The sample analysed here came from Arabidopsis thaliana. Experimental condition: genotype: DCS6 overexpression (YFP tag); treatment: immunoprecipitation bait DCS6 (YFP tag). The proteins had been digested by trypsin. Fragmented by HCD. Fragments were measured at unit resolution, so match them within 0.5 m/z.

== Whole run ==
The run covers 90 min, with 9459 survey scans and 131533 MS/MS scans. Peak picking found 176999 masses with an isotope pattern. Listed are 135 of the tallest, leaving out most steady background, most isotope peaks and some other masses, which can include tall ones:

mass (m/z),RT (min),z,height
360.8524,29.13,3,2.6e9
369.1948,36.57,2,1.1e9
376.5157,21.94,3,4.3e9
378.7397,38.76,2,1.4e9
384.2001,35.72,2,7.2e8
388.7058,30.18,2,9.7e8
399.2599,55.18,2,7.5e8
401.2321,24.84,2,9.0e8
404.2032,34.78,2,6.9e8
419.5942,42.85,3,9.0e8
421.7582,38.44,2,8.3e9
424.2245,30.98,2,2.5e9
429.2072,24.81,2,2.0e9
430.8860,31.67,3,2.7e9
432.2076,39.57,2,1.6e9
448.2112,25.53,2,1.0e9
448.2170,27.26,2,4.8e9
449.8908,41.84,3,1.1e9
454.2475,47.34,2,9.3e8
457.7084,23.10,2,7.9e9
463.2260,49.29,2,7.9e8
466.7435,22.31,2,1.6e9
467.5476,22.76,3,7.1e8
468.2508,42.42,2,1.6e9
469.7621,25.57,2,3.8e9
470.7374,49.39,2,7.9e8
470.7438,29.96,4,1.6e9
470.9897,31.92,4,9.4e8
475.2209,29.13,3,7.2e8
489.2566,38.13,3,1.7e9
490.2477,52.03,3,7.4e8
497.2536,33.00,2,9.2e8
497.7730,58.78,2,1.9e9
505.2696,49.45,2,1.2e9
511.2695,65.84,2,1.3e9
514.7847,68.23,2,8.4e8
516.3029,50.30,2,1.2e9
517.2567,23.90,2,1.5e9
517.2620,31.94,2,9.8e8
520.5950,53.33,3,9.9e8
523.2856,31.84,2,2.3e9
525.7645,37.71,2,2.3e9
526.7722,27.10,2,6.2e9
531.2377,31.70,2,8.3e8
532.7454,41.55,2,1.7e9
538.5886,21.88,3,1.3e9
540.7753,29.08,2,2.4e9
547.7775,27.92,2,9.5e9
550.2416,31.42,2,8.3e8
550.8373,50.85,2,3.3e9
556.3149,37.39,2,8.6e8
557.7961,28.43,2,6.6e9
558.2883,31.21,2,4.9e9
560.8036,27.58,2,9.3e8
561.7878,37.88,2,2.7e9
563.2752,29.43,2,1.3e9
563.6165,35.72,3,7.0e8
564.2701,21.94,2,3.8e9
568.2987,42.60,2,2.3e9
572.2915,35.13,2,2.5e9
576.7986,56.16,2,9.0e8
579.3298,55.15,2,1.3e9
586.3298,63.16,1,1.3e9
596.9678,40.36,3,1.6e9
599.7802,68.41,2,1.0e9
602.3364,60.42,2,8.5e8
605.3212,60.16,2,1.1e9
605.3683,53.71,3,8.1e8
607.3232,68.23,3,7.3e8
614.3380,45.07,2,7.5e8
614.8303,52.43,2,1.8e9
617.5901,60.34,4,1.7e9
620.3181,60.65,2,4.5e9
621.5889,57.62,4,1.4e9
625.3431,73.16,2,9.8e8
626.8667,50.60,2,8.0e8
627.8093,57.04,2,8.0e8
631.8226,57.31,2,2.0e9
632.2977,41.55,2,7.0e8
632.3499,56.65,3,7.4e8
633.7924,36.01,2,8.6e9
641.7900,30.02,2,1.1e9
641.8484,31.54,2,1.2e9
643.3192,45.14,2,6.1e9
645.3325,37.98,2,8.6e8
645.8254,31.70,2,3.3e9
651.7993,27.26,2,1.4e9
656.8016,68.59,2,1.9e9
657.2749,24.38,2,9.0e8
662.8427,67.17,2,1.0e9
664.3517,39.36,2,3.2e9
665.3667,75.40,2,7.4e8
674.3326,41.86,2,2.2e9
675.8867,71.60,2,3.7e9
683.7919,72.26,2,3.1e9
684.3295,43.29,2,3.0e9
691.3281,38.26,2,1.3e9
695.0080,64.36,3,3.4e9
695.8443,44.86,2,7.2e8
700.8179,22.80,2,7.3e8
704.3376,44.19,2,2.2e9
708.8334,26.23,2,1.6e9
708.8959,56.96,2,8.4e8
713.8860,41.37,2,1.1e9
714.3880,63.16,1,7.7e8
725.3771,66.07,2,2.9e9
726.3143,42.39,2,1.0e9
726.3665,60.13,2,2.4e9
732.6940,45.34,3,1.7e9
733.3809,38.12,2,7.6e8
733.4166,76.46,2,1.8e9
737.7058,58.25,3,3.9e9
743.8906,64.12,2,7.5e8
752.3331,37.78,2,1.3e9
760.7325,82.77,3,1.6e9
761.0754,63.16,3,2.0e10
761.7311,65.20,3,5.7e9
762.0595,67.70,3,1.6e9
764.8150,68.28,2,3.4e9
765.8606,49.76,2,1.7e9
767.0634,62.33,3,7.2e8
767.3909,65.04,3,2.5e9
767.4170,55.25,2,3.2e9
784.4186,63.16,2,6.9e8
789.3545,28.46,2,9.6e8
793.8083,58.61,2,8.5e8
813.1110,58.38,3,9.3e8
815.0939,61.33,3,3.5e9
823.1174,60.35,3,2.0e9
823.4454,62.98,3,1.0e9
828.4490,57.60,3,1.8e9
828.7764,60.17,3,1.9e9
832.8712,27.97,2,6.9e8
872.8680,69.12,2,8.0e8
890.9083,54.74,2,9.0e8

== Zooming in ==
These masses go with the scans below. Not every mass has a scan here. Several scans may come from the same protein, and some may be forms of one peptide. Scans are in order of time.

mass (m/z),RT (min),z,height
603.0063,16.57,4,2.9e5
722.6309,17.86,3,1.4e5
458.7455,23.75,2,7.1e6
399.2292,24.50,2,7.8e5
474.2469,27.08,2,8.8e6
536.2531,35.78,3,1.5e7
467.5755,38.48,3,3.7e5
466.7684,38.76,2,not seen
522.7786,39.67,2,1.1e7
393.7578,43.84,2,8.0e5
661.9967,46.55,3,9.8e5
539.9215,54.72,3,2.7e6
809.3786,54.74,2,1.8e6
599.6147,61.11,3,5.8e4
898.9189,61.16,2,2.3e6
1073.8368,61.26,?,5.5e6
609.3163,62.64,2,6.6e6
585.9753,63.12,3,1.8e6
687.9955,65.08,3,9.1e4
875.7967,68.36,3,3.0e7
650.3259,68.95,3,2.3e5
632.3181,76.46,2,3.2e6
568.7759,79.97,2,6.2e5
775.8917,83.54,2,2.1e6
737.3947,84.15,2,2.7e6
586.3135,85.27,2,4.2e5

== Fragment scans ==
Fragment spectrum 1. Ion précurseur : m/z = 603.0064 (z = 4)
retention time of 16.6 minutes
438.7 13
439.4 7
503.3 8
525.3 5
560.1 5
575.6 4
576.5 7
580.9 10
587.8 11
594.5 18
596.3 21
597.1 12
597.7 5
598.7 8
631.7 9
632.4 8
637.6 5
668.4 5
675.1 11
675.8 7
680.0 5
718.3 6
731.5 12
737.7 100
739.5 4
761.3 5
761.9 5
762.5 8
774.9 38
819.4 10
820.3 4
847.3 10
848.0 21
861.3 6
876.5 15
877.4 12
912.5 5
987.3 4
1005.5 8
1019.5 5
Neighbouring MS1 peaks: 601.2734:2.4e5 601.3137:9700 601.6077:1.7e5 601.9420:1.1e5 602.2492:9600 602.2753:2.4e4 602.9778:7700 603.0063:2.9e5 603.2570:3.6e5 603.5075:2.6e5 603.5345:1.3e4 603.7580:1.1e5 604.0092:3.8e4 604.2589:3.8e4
Annotated peaks: 438.7 -> y8++, 503.3 -> y9++, 596.3 -> y11++, 598.7 -> prec-H2O++++, 675.1 -> y13++, 737.7 -> y22+++, 761.3 -> y15++, 762.5 -> y6, 819.4 -> y7, 820.3 -> y7 isotope, 847.3 -> y17++, 876.5 -> y8, 1005.5 -> y9, 1019.5 -> y20++
Proposed peptides:
- AQGDESKGDGDSAGEEGGTENRDK | 99%
Source protein: Chaperone protein dnaJ 15 (ATJ15, Q9ZSY2)

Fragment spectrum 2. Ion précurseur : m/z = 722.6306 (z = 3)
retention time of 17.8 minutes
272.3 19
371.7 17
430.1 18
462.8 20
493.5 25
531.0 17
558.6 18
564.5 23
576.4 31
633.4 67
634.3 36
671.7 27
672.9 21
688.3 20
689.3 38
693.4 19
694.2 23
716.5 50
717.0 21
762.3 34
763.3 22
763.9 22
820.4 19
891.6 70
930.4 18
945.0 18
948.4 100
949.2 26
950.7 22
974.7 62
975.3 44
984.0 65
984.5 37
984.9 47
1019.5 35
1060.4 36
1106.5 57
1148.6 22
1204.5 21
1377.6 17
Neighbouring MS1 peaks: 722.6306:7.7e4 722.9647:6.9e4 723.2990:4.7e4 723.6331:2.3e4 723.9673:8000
Against scan 1, the neutral mass is about 243.13 Da lighter. Shifted by that mass: scan 1's y7 to 576.4 (y5 here), y8 to 633.4 (y6 here), y9 to 762.3 (y7 here).
Annotated peaks: 272.3 -> y2-NH3, 531.0 -> b11++, 576.4 -> y5, 633.4 -> y6, 634.3 -> y6 isotope, 688.3 -> y14-H2O++ or a7, 694.2 -> b15-H2O++ or b15-NH3++, 716.5 -> b7, 762.3 -> y7, 763.3 -> y7 isotope, 891.6 -> y8, 930.4 -> y9-H2O or b20-H2O++, 948.4 -> y9, 984.0 -> y20++, 1019.5 -> y10, 1060.4 -> b11, 1106.5 -> y11, 1204.5 -> y12-NH3
Proposed peptides:
- AQGDESKGDGDSAGEEGGTENR | 99%
Source protein: Chaperone protein dnaJ 15 (ATJ15, Q9ZSY2)

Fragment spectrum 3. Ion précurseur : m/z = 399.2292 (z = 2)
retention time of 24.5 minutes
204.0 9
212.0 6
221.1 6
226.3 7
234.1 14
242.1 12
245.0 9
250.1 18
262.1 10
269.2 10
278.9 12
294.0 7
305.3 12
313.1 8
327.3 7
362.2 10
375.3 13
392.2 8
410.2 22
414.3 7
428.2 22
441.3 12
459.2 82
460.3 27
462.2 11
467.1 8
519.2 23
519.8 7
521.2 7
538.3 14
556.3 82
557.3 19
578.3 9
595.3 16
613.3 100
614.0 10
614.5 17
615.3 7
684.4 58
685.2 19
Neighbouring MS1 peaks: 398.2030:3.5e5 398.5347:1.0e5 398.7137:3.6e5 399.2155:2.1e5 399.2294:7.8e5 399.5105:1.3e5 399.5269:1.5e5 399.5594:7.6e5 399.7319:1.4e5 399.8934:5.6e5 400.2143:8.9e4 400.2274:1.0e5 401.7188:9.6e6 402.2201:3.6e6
Annotated peaks: 221.1 -> y5-H2O++, 242.1 -> b3, 278.9 -> y6++, 305.3 -> y3, 362.2 -> y4, 459.2 -> y5, 460.3 -> y5 isotope, 538.3 -> y6-H2O, 556.3 -> y6, 557.3 -> y6 isotope, 613.3 -> y7, 684.4 -> y8, 685.2 -> y8 isotope
Proposed peptides:
- LAGPPGTGK | 99%
Source protein: RuvB-like protein 1 (RIN1, Q9FMR9)

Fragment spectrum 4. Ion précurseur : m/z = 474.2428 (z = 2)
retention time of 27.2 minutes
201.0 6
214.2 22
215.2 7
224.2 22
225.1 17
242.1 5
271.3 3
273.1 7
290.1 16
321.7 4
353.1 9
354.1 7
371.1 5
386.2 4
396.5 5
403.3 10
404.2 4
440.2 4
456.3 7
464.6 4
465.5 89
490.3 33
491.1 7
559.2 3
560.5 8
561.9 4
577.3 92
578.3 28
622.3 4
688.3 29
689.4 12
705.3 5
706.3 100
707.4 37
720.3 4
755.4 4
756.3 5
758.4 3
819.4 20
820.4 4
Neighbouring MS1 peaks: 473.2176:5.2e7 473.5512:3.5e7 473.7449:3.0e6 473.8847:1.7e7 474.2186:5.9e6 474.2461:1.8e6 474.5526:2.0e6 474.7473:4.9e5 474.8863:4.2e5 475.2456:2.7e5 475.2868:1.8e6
Annotated peaks: 214.2 -> a2, 224.2 -> b2-H2O, 242.1 -> b2, 273.1 -> y2-NH3, 290.1 -> y2, 353.1 -> b3-H2O, 371.1 -> b3, 386.2 -> y3-NH3, 403.3 -> y3, 404.2 -> y3 isotope, 440.2 -> b4-H2O, 465.5 -> prec-H2O++, 490.3 -> y4, 577.3 -> y5, 578.3 -> y5 isotope, 688.3 -> y6-H2O, 706.3 -> y6, 707.4 -> y6 isotope, 755.4 -> b7-H2O, 756.3 -> b7-NH3, 819.4 -> y7, 820.4 -> y7 isotope
Proposed peptides:
- QLESSIDR | 99%
Source protein: 26S proteasome non-ATPase regulatory subunit 12 homolog B (RPN5B, Q8VWK0)

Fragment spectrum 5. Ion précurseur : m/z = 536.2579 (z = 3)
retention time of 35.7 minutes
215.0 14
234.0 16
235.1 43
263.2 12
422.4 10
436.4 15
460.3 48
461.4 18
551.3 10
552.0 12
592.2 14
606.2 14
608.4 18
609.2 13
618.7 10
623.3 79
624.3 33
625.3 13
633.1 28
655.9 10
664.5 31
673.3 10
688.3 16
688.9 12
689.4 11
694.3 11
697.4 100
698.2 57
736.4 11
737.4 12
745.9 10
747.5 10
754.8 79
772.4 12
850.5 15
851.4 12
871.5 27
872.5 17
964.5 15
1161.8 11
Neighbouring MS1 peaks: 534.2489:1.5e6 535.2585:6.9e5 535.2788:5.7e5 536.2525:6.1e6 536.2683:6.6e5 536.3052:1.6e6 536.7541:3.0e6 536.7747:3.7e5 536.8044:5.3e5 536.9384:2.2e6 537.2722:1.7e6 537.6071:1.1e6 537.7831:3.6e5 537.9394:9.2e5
Annotated peaks: 235.1 -> a2, 263.2 -> b2, 436.4 -> b7++, 460.3 -> y4, 461.4 -> y4 isotope, 551.3 -> y9++, 608.4 -> y10++, 623.3 -> y5, 624.3 -> y5 isotope, 736.4 -> y6, 754.8 -> y12++, 850.5 -> y7, 871.5 -> b7, 872.5 -> b7 isotope, 964.5 -> y8
Proposed peptides:
- VYENHNNIYGIDR | 99%
Source protein: Disease resistance protein RLM3 (RLM3, Q9FT77)

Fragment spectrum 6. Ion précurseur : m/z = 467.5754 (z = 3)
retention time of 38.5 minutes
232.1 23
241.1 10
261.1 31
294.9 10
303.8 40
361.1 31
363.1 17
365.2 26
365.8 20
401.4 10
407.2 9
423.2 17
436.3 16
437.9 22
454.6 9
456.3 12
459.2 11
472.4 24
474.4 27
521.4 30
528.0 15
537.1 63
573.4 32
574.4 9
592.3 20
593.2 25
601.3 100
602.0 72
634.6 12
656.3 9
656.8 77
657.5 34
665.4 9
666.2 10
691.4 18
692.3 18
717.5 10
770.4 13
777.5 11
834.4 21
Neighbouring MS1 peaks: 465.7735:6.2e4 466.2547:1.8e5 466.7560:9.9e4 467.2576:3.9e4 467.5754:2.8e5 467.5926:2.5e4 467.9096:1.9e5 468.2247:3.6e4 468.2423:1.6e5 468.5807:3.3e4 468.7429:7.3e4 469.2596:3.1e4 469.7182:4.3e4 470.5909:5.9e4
Annotated peaks: 232.1 -> y2, 361.1 -> y3, 365.2 -> y6++, 401.4 -> y10+++, 423.2 -> y7++, 472.4 -> y8++, 474.4 -> y4, 537.1 -> y9++, 573.4 -> y5, 574.4 -> y5 isotope, 601.3 -> y10++, 665.4 -> y11++
Proposed peptides:
- AQEEVDRVLEGR | 99%
Source protein: Carotene epsilon-monooxygenase, chloroplastic (CYP97C1, Q6TBX7)

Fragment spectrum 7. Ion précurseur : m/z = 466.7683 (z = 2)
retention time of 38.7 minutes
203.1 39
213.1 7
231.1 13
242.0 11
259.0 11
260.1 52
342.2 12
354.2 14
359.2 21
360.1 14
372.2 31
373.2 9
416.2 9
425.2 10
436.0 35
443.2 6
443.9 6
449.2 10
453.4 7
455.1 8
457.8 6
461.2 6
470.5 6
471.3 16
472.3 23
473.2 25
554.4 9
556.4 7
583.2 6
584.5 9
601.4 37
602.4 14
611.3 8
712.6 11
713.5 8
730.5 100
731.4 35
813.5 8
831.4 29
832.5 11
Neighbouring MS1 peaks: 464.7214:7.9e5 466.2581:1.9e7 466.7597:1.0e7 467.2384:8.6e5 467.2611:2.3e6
Annotated peaks: 203.1 -> b2, 260.1 -> y2, 342.2 -> y3-NH3, 359.2 -> y3, 416.2 -> y7++, 443.2 -> b4-H2O, 457.8 -> prec-H2O++, 461.2 -> b4, 472.3 -> y4, 583.2 -> y5-H2O, 601.4 -> y5, 602.4 -> y5 isotope, 730.5 -> y6, 731.4 -> y6 isotope, 813.5 -> y7-H2O, 831.4 -> y7, 832.5 -> y7 isotope
Proposed peptides:
- TTEELVLK | 99%
Source protein: Aminopeptidase (Q9LT83)

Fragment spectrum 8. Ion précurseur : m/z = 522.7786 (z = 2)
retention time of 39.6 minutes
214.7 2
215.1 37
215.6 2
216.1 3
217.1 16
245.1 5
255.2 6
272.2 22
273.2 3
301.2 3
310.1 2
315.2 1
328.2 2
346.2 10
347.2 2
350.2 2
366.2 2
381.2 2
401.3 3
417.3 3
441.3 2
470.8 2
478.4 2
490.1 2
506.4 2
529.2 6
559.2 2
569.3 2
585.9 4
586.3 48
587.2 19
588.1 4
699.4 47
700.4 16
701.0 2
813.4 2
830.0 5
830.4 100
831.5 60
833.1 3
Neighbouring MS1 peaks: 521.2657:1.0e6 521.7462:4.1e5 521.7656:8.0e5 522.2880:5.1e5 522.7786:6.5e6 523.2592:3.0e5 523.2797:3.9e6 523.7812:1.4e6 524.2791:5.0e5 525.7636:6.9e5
Annotated peaks: 215.1 -> b2, 255.2 -> y2-NH3, 272.2 -> y2, 346.2 -> b3, 586.3 -> y5, 587.2 -> y5 isotope, 699.4 -> y6, 700.4 -> y6 isotope, 813.4 -> y7-NH3, 830.4 -> y7, 831.5 -> y7 isotope
Proposed peptides:
- (ac)-ATMISNLPR | 98%
Source protein: Putative F-box protein At5g41510 (At5g41510, Q9FFS9) (or a close relative)

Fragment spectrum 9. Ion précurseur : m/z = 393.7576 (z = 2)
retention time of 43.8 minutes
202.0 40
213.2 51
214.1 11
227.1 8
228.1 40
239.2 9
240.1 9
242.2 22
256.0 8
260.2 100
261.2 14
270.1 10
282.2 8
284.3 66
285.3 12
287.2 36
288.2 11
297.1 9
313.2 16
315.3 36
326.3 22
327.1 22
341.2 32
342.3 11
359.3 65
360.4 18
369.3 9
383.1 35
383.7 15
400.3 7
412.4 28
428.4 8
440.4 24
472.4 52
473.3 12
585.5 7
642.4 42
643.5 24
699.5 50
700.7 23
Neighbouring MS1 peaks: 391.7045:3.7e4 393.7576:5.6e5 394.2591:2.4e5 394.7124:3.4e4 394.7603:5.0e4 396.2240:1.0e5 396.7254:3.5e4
Annotated peaks: 202.0 -> b3, 242.2 -> y2-H2O, 260.2 -> y2, 297.1 -> b4-H2O, 315.3 -> b4, 341.2 -> y3-H2O, 359.3 -> y3, 360.4 -> y3 isotope, 400.3 -> a5, 472.4 -> y4, 473.3 -> y4 isotope, 585.5 -> y5, 642.4 -> y6, 699.5 -> y7
Proposed peptides:
- SGGIIVLK | 98%
Source protein: Disease resistance protein RLM3 (RLM3, Q9FT77)

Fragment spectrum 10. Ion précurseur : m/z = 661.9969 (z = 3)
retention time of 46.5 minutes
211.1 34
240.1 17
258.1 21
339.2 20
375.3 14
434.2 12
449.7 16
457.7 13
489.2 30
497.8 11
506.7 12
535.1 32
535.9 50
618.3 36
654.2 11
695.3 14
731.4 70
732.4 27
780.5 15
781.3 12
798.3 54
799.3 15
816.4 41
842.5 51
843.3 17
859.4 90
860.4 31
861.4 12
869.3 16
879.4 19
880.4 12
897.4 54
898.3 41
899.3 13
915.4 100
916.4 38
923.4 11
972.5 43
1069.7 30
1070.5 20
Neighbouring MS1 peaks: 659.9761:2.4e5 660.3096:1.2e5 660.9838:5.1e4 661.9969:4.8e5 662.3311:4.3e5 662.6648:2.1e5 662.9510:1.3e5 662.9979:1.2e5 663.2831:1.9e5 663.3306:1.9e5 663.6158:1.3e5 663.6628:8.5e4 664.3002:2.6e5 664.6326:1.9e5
Annotated peaks: 240.1 -> b2-H2O, 258.1 -> b2, 375.3 -> y3, 489.2 -> y4, 497.8 -> b9-H2O++, 506.7 -> b9++, 535.1 -> y9++ or b4, 618.3 -> y5, 654.2 -> b5-H2O, 731.4 -> y6, 732.4 -> y6 isotope, 798.3 -> b7-H2O, 816.4 -> b7, 859.4 -> y7, 860.4 -> y7 isotope, 897.4 -> b8-H2O, 915.4 -> b8, 916.4 -> b8 isotope, 972.5 -> y8, 1069.7 -> y9, 1070.5 -> y9 isotope
Proposed peptides:
- EQYNHGSVPLQLENVEK | 99%
Source protein: Uncharacterized protein AT4g33540 (T16L1.30, O81871)

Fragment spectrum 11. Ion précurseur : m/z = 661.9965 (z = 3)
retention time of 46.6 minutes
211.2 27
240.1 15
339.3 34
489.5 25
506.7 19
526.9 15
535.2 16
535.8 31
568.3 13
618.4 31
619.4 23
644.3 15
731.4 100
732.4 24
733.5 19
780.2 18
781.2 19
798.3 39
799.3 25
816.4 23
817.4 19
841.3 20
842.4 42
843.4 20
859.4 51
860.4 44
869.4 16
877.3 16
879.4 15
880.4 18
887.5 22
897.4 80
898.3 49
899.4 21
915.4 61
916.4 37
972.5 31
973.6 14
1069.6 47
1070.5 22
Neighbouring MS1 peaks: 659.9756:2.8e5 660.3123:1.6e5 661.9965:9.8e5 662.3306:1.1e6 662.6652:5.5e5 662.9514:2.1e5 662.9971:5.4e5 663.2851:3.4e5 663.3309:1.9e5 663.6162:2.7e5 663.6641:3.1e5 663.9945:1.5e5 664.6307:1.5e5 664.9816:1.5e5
Same precursor as scan 10 and at about the same time. Shared peaks include scan 10's b7, b8, b9++, y5, y6, y7, y8 and y9.
Annotated peaks: 211.2 -> b3++, 240.1 -> b2-H2O, 506.7 -> b9++, 535.2 -> b4, 535.8 -> y9++, 618.4 -> y5, 644.3 -> a5, 731.4 -> y6, 732.4 -> y6 isotope, 798.3 -> b7-H2O, 816.4 -> b7, 859.4 -> y7, 915.4 -> b8, 916.4 -> b8 isotope, 972.5 -> y8, 973.6 -> y8 isotope, 1069.6 -> y9, 1070.5 -> y9 isotope
Proposed peptides:
- EQYNHGSVPLQLENVEK | 99%
Source protein: Uncharacterized protein AT4g33540 (T16L1.30, O81871)

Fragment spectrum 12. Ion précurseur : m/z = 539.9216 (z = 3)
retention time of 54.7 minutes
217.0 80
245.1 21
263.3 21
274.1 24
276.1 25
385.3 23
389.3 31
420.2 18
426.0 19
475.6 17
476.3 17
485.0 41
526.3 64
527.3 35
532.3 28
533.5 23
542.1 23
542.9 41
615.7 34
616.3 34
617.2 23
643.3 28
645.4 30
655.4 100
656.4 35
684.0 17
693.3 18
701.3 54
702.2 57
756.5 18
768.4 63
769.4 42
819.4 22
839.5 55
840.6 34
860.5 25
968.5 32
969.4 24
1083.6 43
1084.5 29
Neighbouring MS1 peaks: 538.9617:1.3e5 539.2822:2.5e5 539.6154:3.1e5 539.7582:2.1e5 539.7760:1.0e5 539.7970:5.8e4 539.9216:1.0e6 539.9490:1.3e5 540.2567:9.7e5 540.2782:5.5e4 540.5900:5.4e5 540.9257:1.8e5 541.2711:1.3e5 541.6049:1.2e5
Annotated peaks: 217.0 -> b2, 274.1 -> b3, 276.1 -> y2, 389.3 -> y3, 420.2 -> y7++, 426.0 -> b8++, 485.0 -> y8++, 526.3 -> y4, 542.1 -> y9++, 616.3 -> y10++, 655.4 -> y5, 656.4 -> y5 isotope, 701.3 -> y12++, 768.4 -> y6, 839.5 -> y7, 840.6 -> y7 isotope, 968.5 -> y8, 969.4 -> y8 isotope, 1083.6 -> y9, 1084.5 -> y9 isotope
Proposed peptides:
- SEGNFDEAIEHLTR | 99%
Source protein: FAM10 family protein At4g22670 (At4g22670, Q93YR3)

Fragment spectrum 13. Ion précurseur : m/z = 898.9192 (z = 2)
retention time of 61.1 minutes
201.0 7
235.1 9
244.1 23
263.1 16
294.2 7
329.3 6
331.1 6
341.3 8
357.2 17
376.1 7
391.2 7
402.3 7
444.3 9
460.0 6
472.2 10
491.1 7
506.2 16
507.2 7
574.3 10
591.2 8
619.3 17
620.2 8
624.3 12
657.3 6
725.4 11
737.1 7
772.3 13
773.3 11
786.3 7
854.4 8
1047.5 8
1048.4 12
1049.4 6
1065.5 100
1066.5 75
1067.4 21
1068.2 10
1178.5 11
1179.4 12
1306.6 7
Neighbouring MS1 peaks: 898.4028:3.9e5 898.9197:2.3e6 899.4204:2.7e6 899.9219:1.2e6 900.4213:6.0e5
Annotated peaks: 235.1 -> a2, 263.1 -> b2, 294.2 -> y2, 376.1 -> b3, 391.2 -> y3-H2O, 491.1 -> b4, 591.2 -> a6, 619.3 -> b6, 620.2 -> b6 isotope, 624.3 -> y5, 725.4 -> y6, 854.4 -> y7, 1047.5 -> y9-H2O, 1048.4 -> y9-NH3, 1049.4 -> y9-NH3 isotope, 1065.5 -> y9, 1066.5 -> y9 isotope, 1178.5 -> y10, 1306.6 -> y12
Proposed peptides:
- FDIDGAIPNETNTDFK | 99%
Source protein: Carotene epsilon-monooxygenase, chloroplastic (CYP97C1, Q6TBX7)

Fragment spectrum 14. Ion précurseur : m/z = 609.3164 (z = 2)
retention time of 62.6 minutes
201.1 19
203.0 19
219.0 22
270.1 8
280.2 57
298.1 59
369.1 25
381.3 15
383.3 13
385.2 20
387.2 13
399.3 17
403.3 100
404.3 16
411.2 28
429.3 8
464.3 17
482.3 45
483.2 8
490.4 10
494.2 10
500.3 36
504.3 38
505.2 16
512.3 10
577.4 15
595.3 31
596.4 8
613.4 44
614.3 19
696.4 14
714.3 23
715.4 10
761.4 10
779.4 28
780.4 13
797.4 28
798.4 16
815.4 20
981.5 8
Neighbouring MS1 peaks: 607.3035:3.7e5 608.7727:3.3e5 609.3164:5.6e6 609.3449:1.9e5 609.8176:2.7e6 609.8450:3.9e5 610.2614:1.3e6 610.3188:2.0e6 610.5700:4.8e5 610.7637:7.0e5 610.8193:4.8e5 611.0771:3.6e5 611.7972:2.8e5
Annotated peaks: 201.1 -> y2-H2O, 203.0 -> b2, 219.0 -> y2, 369.1 -> b4-H2O, 385.2 -> y4-H2O, 387.2 -> b4, 403.3 -> y4, 404.3 -> y4 isotope, 482.3 -> b5-H2O, 483.2 -> b5-H2O isotope, 500.3 -> b5, 504.3 -> y5, 505.2 -> y5 isotope, 595.3 -> b6-H2O, 596.4 -> b6-H2O isotope, 613.4 -> b6, 614.3 -> b6 isotope, 696.4 -> b7-H2O, 714.3 -> b7, 715.4 -> b7 isotope, 797.4 -> b8-H2O, 798.4 -> b8-H2O isotope, 815.4 -> b8, 981.5 -> b10-H2O
Proposed peptides:
- SDPSLLTTPSLS | 99%
Source protein: FAM10 family protein At4g22670 (At4g22670, Q93YR3)

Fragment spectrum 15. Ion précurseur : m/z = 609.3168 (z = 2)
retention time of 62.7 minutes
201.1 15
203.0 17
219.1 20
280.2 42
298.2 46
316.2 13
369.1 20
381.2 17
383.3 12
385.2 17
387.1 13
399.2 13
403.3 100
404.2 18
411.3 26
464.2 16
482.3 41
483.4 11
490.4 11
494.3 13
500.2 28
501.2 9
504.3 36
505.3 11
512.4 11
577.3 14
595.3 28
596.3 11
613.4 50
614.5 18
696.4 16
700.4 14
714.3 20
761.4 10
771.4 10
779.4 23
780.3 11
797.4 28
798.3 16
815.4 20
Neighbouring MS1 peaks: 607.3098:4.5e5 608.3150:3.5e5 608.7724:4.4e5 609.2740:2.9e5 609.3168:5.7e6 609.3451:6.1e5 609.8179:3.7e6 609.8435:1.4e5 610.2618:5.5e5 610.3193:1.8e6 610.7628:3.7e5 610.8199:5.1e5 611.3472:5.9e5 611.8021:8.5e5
Same precursor as scan 14 and at about the same time. Shared peaks include that scan's b4, b5, b6, b7, b8, y2, y4 and y5.
Annotated peaks: 201.1 -> y2-H2O, 203.0 -> b2, 219.1 -> y2, 369.1 -> b4-H2O, 385.2 -> y4-H2O, 387.1 -> b4, 403.3 -> y4, 404.2 -> y4 isotope, 482.3 -> b5-H2O, 483.4 -> b5-H2O isotope, 500.2 -> b5, 501.2 -> b5 isotope, 504.3 -> y5, 505.3 -> y5 isotope, 595.3 -> b6-H2O, 596.3 -> b6-H2O isotope, 613.4 -> b6, 614.5 -> b6 isotope, 696.4 -> b7-H2O, 700.4 -> y7-H2O, 714.3 -> b7, 797.4 -> b8-H2O, 798.3 -> b8-H2O isotope, 815.4 -> b8
Proposed peptides:
- SDPSLLTTPSLS | 99%
Source protein: FAM10 family protein At4g22670 (At4g22670, Q93YR3)

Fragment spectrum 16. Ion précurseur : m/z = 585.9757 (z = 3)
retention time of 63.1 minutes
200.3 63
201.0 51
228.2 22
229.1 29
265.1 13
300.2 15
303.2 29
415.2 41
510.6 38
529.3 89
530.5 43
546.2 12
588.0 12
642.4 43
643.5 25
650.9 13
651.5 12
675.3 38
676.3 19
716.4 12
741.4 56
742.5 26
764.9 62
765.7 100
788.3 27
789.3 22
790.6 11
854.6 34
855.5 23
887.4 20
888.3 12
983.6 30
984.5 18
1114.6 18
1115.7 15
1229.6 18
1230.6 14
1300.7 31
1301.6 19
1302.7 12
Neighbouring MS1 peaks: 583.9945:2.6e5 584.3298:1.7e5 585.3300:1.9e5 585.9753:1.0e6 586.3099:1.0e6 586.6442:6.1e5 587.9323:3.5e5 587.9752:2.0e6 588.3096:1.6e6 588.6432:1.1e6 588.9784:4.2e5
Annotated peaks: 228.2 -> b2, 265.1 -> y4++, 303.2 -> y2, 415.2 -> y3-NH3, 510.6 -> y13+++, 529.3 -> y4, 642.4 -> y5, 650.9 -> y11++, 716.4 -> y12++, 741.4 -> y6, 742.5 -> y6 isotope, 764.9 -> y13++, 854.6 -> y7, 855.5 -> y7 isotope, 983.6 -> y8, 984.5 -> y8 isotope, 1114.6 -> b10 or y9, 1229.6 -> y10, 1230.6 -> y10 isotope, 1300.7 -> y11, 1301.6 -> y11 isotope
Proposed peptides:
- NIPMADMEIVLPEKR | 99%
Source protein: Aminopeptidase (Q9LT83)

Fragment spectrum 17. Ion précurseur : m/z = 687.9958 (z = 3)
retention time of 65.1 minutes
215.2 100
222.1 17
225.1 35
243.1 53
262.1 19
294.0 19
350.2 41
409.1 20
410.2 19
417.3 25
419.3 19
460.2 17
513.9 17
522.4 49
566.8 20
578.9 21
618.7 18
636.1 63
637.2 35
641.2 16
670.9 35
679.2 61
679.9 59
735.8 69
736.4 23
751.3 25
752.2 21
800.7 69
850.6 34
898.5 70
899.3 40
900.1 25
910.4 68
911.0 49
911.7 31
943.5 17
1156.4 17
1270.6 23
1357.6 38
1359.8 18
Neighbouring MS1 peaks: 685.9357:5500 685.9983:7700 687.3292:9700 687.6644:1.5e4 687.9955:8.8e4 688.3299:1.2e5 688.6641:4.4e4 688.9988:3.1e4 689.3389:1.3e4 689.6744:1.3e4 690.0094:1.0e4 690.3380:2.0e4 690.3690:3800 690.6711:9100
Annotated peaks: 215.2 -> a2, 225.1 -> b2-H2O, 243.1 -> b2, 262.1 -> y2, 409.1 -> y3, 513.9 -> y8++, 522.4 -> y4, 636.1 -> y10++, 679.2 -> y11++, 735.8 -> y12++, 751.3 -> y6, 800.7 -> y13++, 898.5 -> y7, 899.3 -> y7 isotope, 910.4 -> y15++, 1270.6 -> y10, 1357.6 -> y11
Proposed peptides:
- ELGYEISDEKFNDIFSR | 99%
Source protein: Methylthioalkylmalate synthase 3, chloroplastic (MAM3, Q9FN52)

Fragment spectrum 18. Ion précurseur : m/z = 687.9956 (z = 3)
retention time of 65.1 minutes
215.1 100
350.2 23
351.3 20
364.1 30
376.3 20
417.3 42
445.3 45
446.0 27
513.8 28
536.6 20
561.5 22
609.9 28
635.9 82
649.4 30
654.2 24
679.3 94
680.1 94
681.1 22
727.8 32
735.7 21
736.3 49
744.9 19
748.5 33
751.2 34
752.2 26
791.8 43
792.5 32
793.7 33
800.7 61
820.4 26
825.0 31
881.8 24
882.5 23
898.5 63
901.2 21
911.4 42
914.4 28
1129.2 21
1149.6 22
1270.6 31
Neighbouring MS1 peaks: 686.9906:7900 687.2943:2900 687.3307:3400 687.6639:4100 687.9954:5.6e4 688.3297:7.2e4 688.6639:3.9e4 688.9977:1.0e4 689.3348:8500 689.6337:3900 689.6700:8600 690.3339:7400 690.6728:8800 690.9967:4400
Same precursor as scan 17 and at about the same time. Shared peaks include that scan's y6, y7, y8++, y10, y10++, y11++ and y13++.
Annotated peaks: 215.1 -> a2, 376.3 -> y6++, 445.3 -> b8-H2O++ or b4-H2O, 513.8 -> y8++, 635.9 -> y10++, 679.3 -> y11++, 736.3 -> y12++, 751.2 -> y6, 792.5 -> b7, 800.7 -> y13++, 881.8 -> y14++, 898.5 -> y7, 901.2 -> b15++, 1270.6 -> y10
Proposed peptides:
- ELGYEISDEKFNDIFSR | 99%
Source protein: Methylthioalkylmalate synthase 3, chloroplastic (MAM3, Q9FN52)

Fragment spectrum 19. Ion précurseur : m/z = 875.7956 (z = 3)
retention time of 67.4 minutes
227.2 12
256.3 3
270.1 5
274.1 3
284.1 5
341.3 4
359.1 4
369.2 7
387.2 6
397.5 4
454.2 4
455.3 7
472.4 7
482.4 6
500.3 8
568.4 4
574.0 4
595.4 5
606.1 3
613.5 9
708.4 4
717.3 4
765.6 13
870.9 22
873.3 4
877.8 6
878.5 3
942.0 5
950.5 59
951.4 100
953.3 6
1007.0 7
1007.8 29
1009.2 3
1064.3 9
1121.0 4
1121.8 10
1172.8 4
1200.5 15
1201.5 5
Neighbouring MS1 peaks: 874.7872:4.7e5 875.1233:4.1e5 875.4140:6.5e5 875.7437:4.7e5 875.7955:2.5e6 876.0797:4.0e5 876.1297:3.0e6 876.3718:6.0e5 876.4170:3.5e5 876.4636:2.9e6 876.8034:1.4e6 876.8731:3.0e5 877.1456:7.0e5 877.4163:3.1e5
Annotated peaks: 227.2 -> b2, 256.3 -> a3, 284.1 -> b3, 500.3 -> b5, 595.4 -> b6-H2O, 606.1 -> y6, 613.5 -> b6, 873.3 -> y17++, 950.5 -> y19++, 1007.0 -> y20++, 1121.0 -> y22++, 1200.5 -> y24++
Proposed peptides:
- LLGTDLLPGDVVSIGRPSTQTGGEDK | 90%
Source protein: Probable manganese-transporting ATPase PDR2 (PDR2, Q9LT02)

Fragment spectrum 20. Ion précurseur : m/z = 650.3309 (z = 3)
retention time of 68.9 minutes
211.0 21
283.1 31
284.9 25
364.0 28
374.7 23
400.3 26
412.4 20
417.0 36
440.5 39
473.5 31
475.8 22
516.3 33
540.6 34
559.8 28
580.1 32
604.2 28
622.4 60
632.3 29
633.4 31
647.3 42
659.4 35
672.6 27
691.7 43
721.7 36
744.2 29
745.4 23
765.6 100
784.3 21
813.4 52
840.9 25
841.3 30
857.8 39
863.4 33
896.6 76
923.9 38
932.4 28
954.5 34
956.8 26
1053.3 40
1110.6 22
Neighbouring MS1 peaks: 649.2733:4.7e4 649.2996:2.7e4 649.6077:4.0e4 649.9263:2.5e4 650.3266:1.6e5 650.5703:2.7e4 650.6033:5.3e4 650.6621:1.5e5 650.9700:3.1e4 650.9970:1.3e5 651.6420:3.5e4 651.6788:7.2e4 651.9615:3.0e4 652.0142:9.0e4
Annotated peaks: 211.0 -> b4++, 516.3 -> y4, 744.2 -> y6, 857.8 -> y7, 954.5 -> y8, 1110.6 -> y10
Proposed peptides:
- GTDM(ox)PSPHGVPIDLLDRL | 50%
Source protein: RuvB-like protein 1 (RIN1, Q9FMR9), if the peptide is right

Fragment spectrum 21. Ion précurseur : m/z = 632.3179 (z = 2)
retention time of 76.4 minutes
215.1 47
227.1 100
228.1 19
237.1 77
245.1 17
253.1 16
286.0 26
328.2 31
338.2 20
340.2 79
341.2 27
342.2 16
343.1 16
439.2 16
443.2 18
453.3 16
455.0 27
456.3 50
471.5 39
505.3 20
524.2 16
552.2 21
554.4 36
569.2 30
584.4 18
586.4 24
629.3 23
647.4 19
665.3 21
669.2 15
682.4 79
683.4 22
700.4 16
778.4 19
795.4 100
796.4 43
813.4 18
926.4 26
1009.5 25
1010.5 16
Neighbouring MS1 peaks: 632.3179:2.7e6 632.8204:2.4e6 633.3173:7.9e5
Annotated peaks: 227.1 -> b2, 237.1 -> y2, 338.2 -> y3, 341.2 -> b3, 439.2 -> b4-NH3, 456.3 -> b4, 665.3 -> b6-NH3, 682.4 -> b6, 683.4 -> b6 isotope, 778.4 -> b7-NH3, 795.4 -> b7, 796.4 -> b7 isotope, 926.4 -> b8, 1009.5 -> b9-H2O
Proposed peptides:
- ILNDPELMTAF | 99%
Source protein: FAM10 family protein At4g22670 (At4g22670, Q93YR3)

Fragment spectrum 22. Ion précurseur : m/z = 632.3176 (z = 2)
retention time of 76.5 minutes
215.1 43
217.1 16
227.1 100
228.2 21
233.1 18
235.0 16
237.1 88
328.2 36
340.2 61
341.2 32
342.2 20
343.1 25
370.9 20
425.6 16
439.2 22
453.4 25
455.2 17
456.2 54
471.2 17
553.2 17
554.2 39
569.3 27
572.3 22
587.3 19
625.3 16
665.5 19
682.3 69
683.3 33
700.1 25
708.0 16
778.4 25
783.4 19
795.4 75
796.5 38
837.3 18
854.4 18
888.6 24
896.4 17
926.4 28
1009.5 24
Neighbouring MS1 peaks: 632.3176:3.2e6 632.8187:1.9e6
Same precursor as scan 21 and at about the same time. Recurring here: scan 21's b2, b4, b6, b7, b8 and y2.
Annotated peaks: 227.1 -> b2, 237.1 -> y2, 439.2 -> b4-NH3, 456.2 -> b4, 553.2 -> b5, 682.3 -> b6, 683.3 -> b6 isotope, 778.4 -> b7-NH3, 795.4 -> b7, 796.5 -> b7 isotope, 926.4 -> b8, 1009.5 -> b9-H2O
Proposed peptides:
- ILNDPELMTAF | 99%
Source protein: FAM10 family protein At4g22670 (At4g22670, Q93YR3)

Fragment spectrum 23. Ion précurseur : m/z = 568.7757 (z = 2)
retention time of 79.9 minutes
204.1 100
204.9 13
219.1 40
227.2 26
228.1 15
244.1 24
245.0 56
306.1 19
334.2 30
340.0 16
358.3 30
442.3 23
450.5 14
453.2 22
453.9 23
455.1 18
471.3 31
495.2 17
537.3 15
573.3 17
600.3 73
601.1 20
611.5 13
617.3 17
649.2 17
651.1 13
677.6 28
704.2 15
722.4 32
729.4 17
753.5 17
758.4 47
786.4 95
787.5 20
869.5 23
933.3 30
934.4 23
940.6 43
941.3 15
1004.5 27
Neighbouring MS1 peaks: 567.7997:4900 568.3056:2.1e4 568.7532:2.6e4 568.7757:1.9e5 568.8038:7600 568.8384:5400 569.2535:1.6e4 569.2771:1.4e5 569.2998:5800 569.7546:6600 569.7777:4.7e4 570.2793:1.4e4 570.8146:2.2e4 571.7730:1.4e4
Annotated peaks: 204.1 -> y2, 245.0 -> b2, 334.2 -> y3-NH3, 358.3 -> b3, 453.2 -> b4-H2O, 471.3 -> b4, 537.3 -> y4, 600.3 -> b5, 601.1 -> b5 isotope, 786.4 -> b6, 787.5 -> b6 isotope, 933.3 -> b7, 934.4 -> b7 isotope, 1004.5 -> b8
Proposed peptides:
- M(ox)PLLEWFAN | 99%
Source protein: Eukaryotic peptide chain release factor subunit 1-2 (ERF1-2, Q9LPV8) (or a close relative)

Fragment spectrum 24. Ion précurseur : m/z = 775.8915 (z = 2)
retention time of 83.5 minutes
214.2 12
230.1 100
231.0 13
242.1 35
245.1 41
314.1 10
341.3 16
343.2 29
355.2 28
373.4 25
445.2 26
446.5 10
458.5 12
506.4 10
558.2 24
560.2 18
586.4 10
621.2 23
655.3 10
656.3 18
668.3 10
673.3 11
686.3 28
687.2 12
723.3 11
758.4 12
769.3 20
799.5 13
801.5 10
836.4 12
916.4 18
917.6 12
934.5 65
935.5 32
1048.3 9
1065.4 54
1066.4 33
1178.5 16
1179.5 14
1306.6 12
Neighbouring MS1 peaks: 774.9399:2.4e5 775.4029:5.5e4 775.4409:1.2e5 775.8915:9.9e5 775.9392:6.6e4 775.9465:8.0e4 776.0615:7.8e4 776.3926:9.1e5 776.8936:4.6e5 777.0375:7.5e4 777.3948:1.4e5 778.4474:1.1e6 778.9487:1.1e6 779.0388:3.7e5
Annotated peaks: 230.1 -> b2, 245.1 -> y2, 343.2 -> b3, 355.2 -> y3-H2O, 373.4 -> y3, 506.4 -> b4, 621.2 -> b5, 916.4 -> b8-H2O, 917.6 -> b8-H2O isotope, 934.5 -> b8, 935.5 -> b8 isotope, 1048.3 -> b9-NH3, 1065.4 -> b9, 1066.4 -> b9 isotope, 1178.5 -> b10, 1179.5 -> b10 isotope, 1306.6 -> b11
Proposed peptides:
- TQIYDPSEMIQII | 99%
Source protein: RuvB-like protein 1 (RIN1, Q9FMR9)

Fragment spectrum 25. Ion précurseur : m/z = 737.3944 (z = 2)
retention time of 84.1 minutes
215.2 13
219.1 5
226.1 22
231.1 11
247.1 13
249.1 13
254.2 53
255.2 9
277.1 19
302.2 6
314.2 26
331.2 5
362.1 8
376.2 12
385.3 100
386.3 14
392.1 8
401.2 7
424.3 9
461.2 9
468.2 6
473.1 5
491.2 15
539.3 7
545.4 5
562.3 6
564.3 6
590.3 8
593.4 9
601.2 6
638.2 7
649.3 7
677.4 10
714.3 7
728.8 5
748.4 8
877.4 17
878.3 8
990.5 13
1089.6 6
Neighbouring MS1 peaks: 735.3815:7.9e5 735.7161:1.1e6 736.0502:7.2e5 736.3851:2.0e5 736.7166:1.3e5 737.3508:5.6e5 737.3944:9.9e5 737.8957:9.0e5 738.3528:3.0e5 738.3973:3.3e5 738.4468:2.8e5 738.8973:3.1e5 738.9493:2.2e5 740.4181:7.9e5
Annotated peaks: 231.1 -> y2, 249.1 -> a2, 277.1 -> b2, 385.3 -> y4, 386.3 -> y4 isotope, 392.1 -> b3, 649.3 -> a6, 677.4 -> b6, 748.4 -> b7, 877.4 -> b8, 878.3 -> b8 isotope, 990.5 -> b9, 1089.6 -> b10
Proposed peptides:
- YIDEGVAELVPGVL | 99%
Source protein: RuvB-like protein 1 (RIN1, Q9FMR9)

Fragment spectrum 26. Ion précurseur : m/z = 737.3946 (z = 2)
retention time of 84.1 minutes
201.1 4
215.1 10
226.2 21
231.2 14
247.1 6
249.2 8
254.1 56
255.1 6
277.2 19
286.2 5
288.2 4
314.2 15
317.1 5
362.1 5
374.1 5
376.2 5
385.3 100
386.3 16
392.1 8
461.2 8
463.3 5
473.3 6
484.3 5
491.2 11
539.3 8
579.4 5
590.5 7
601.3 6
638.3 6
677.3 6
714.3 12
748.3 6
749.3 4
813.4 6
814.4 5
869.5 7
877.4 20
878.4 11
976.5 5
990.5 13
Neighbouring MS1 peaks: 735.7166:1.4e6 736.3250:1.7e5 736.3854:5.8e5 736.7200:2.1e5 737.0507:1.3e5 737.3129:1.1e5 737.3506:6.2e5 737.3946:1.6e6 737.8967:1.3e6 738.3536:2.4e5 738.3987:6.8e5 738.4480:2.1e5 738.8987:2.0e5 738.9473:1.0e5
The same precursor as scan 25 and at about the same time. The peaks in common include scan 25's b2, b3, b6, b7, b8, b9, y2 and y4.
Annotated peaks: 231.2 -> y2, 249.2 -> a2, 277.2 -> b2, 288.2 -> y3, 374.1 -> b3-H2O, 385.3 -> y4, 386.3 -> y4 isotope, 392.1 -> b3, 484.3 -> y5, 579.4 -> y6-H2O, 677.3 -> b6, 748.3 -> b7, 877.4 -> b8, 878.4 -> b8 isotope, 990.5 -> b9
Proposed peptides:
- YIDEGVAELVPGVL | 99%
Source protein: RuvB-like protein 1 (RIN1, Q9FMR9)

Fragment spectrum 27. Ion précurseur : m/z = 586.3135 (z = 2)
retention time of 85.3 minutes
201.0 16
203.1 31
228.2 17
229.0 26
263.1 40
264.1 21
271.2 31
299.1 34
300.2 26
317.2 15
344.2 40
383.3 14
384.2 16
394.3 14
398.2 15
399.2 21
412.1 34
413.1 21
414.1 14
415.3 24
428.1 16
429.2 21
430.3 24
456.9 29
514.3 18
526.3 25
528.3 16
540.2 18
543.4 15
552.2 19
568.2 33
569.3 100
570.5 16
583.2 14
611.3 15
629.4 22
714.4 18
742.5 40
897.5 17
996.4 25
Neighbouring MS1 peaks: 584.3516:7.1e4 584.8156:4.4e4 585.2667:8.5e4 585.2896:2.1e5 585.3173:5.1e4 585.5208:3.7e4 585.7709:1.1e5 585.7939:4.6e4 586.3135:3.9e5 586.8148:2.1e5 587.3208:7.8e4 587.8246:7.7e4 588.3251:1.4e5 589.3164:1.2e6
Annotated peaks: 203.1 -> y2, 229.0 -> b2, 299.1 -> y4-H2O, 317.2 -> y4, 344.2 -> b3, 415.3 -> a4, 430.3 -> y5, 514.3 -> b5, 543.4 -> y6, 611.3 -> b6-H2O, 629.4 -> b6, 714.4 -> a7, 742.5 -> b7
Proposed peptides:
- LDDVADLLGGAL | 99%
Source protein: Carotene epsilon-monooxygenase, chloroplastic (CYP97C1, Q6TBX7)

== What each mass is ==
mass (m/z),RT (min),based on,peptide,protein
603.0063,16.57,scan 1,AQGDESKGDGDSAGEEGGTENRDK,ATJ15
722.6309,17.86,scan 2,AQGDESKGDGDSAGEEGGTENR,ATJ15
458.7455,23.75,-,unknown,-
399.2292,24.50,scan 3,LAGPPGTGK,RIN1
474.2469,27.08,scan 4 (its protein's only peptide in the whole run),QLESSIDR,RPN5B (rests on one peptide)
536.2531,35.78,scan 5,VYENHNNIYGIDR,RLM3
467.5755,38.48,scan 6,AQEEVDRVLEGR,CYP97C1
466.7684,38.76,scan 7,TTEELVLK,Aminopeptidase (Q9LT83)
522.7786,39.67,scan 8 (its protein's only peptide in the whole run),(ac)-ATMISNLPR,At5g41510 (or a close relative) (rests on one peptide)
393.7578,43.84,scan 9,SGGIIVLK,RLM3
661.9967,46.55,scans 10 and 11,EQYNHGSVPLQLENVEK,T16L1.30
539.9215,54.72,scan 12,SEGNFDEAIEHLTR,At4g22670
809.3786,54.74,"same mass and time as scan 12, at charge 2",SEGNFDEAIEHLTR,At4g22670
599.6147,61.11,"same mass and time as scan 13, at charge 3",FDIDGAIPNETNTDFK,CYP97C1
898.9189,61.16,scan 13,FDIDGAIPNETNTDFK,CYP97C1
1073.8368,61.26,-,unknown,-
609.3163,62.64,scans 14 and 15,SDPSLLTTPSLS,At4g22670
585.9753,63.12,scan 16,NIPMADMEIVLPEKR,Aminopeptidase (Q9LT83)
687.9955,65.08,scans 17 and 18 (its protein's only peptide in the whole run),ELGYEISDEKFNDIFSR,MAM3 (rests on one peptide)
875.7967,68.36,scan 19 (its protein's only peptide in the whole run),LLGTDLLPGDVVSIGRPSTQTGGEDK,PDR2 (rests on one peptide)
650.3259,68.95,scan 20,GTDM(ox)PSPHGVPIDLLDRL (only a guess),"RIN1, if the peptide is right"
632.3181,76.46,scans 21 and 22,ILNDPELMTAF,At4g22670
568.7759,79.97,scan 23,M(ox)PLLEWFAN,ERF1-2 (or a close relative)
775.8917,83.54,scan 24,TQIYDPSEMIQII,RIN1
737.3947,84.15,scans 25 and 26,YIDEGVAELVPGVL,RIN1
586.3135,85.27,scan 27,LDDVADLLGGAL,CYP97C1

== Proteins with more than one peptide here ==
- Scans 1 and 2: 2 peptides of Chaperone protein dnaJ 15 (ATJ15, Q9ZSY2). These scans cover residues 369-392 of its 410 residues.
- Scans 3, 24, 25 and 26: 3 peptides of RuvB-like protein 1 (RIN1, Q9FMR9). These scans cover residues 71-79, 289-302 and 365-377 of its 458 residues. Scan 20 may belong here too.
- Scans 5 and 9: 2 peptides of Disease resistance protein RLM3 (RLM3, Q9FT77). These scans cover residues 589-601 and 737-744 of its 796 residues.
- Scans 6, 13 and 27: 3 peptides of Carotene epsilon-monooxygenase, chloroplastic (CYP97C1, Q6TBX7). These scans cover residues 86-97, 373-384 and 461-476 of its 539 residues.
- Scans 7 and 16: 2 peptides of Aminopeptidase (Q9LT83). These scans cover residues 287-301 and 501-508 of its 516 residues.
- Scans 12, 14, 15, 21 and 22: 3 peptides of FAM10 family protein At4g22670 (At4g22670, Q93YR3). These scans cover residues 18-29, 135-148 and 388-398 of its 441 residues.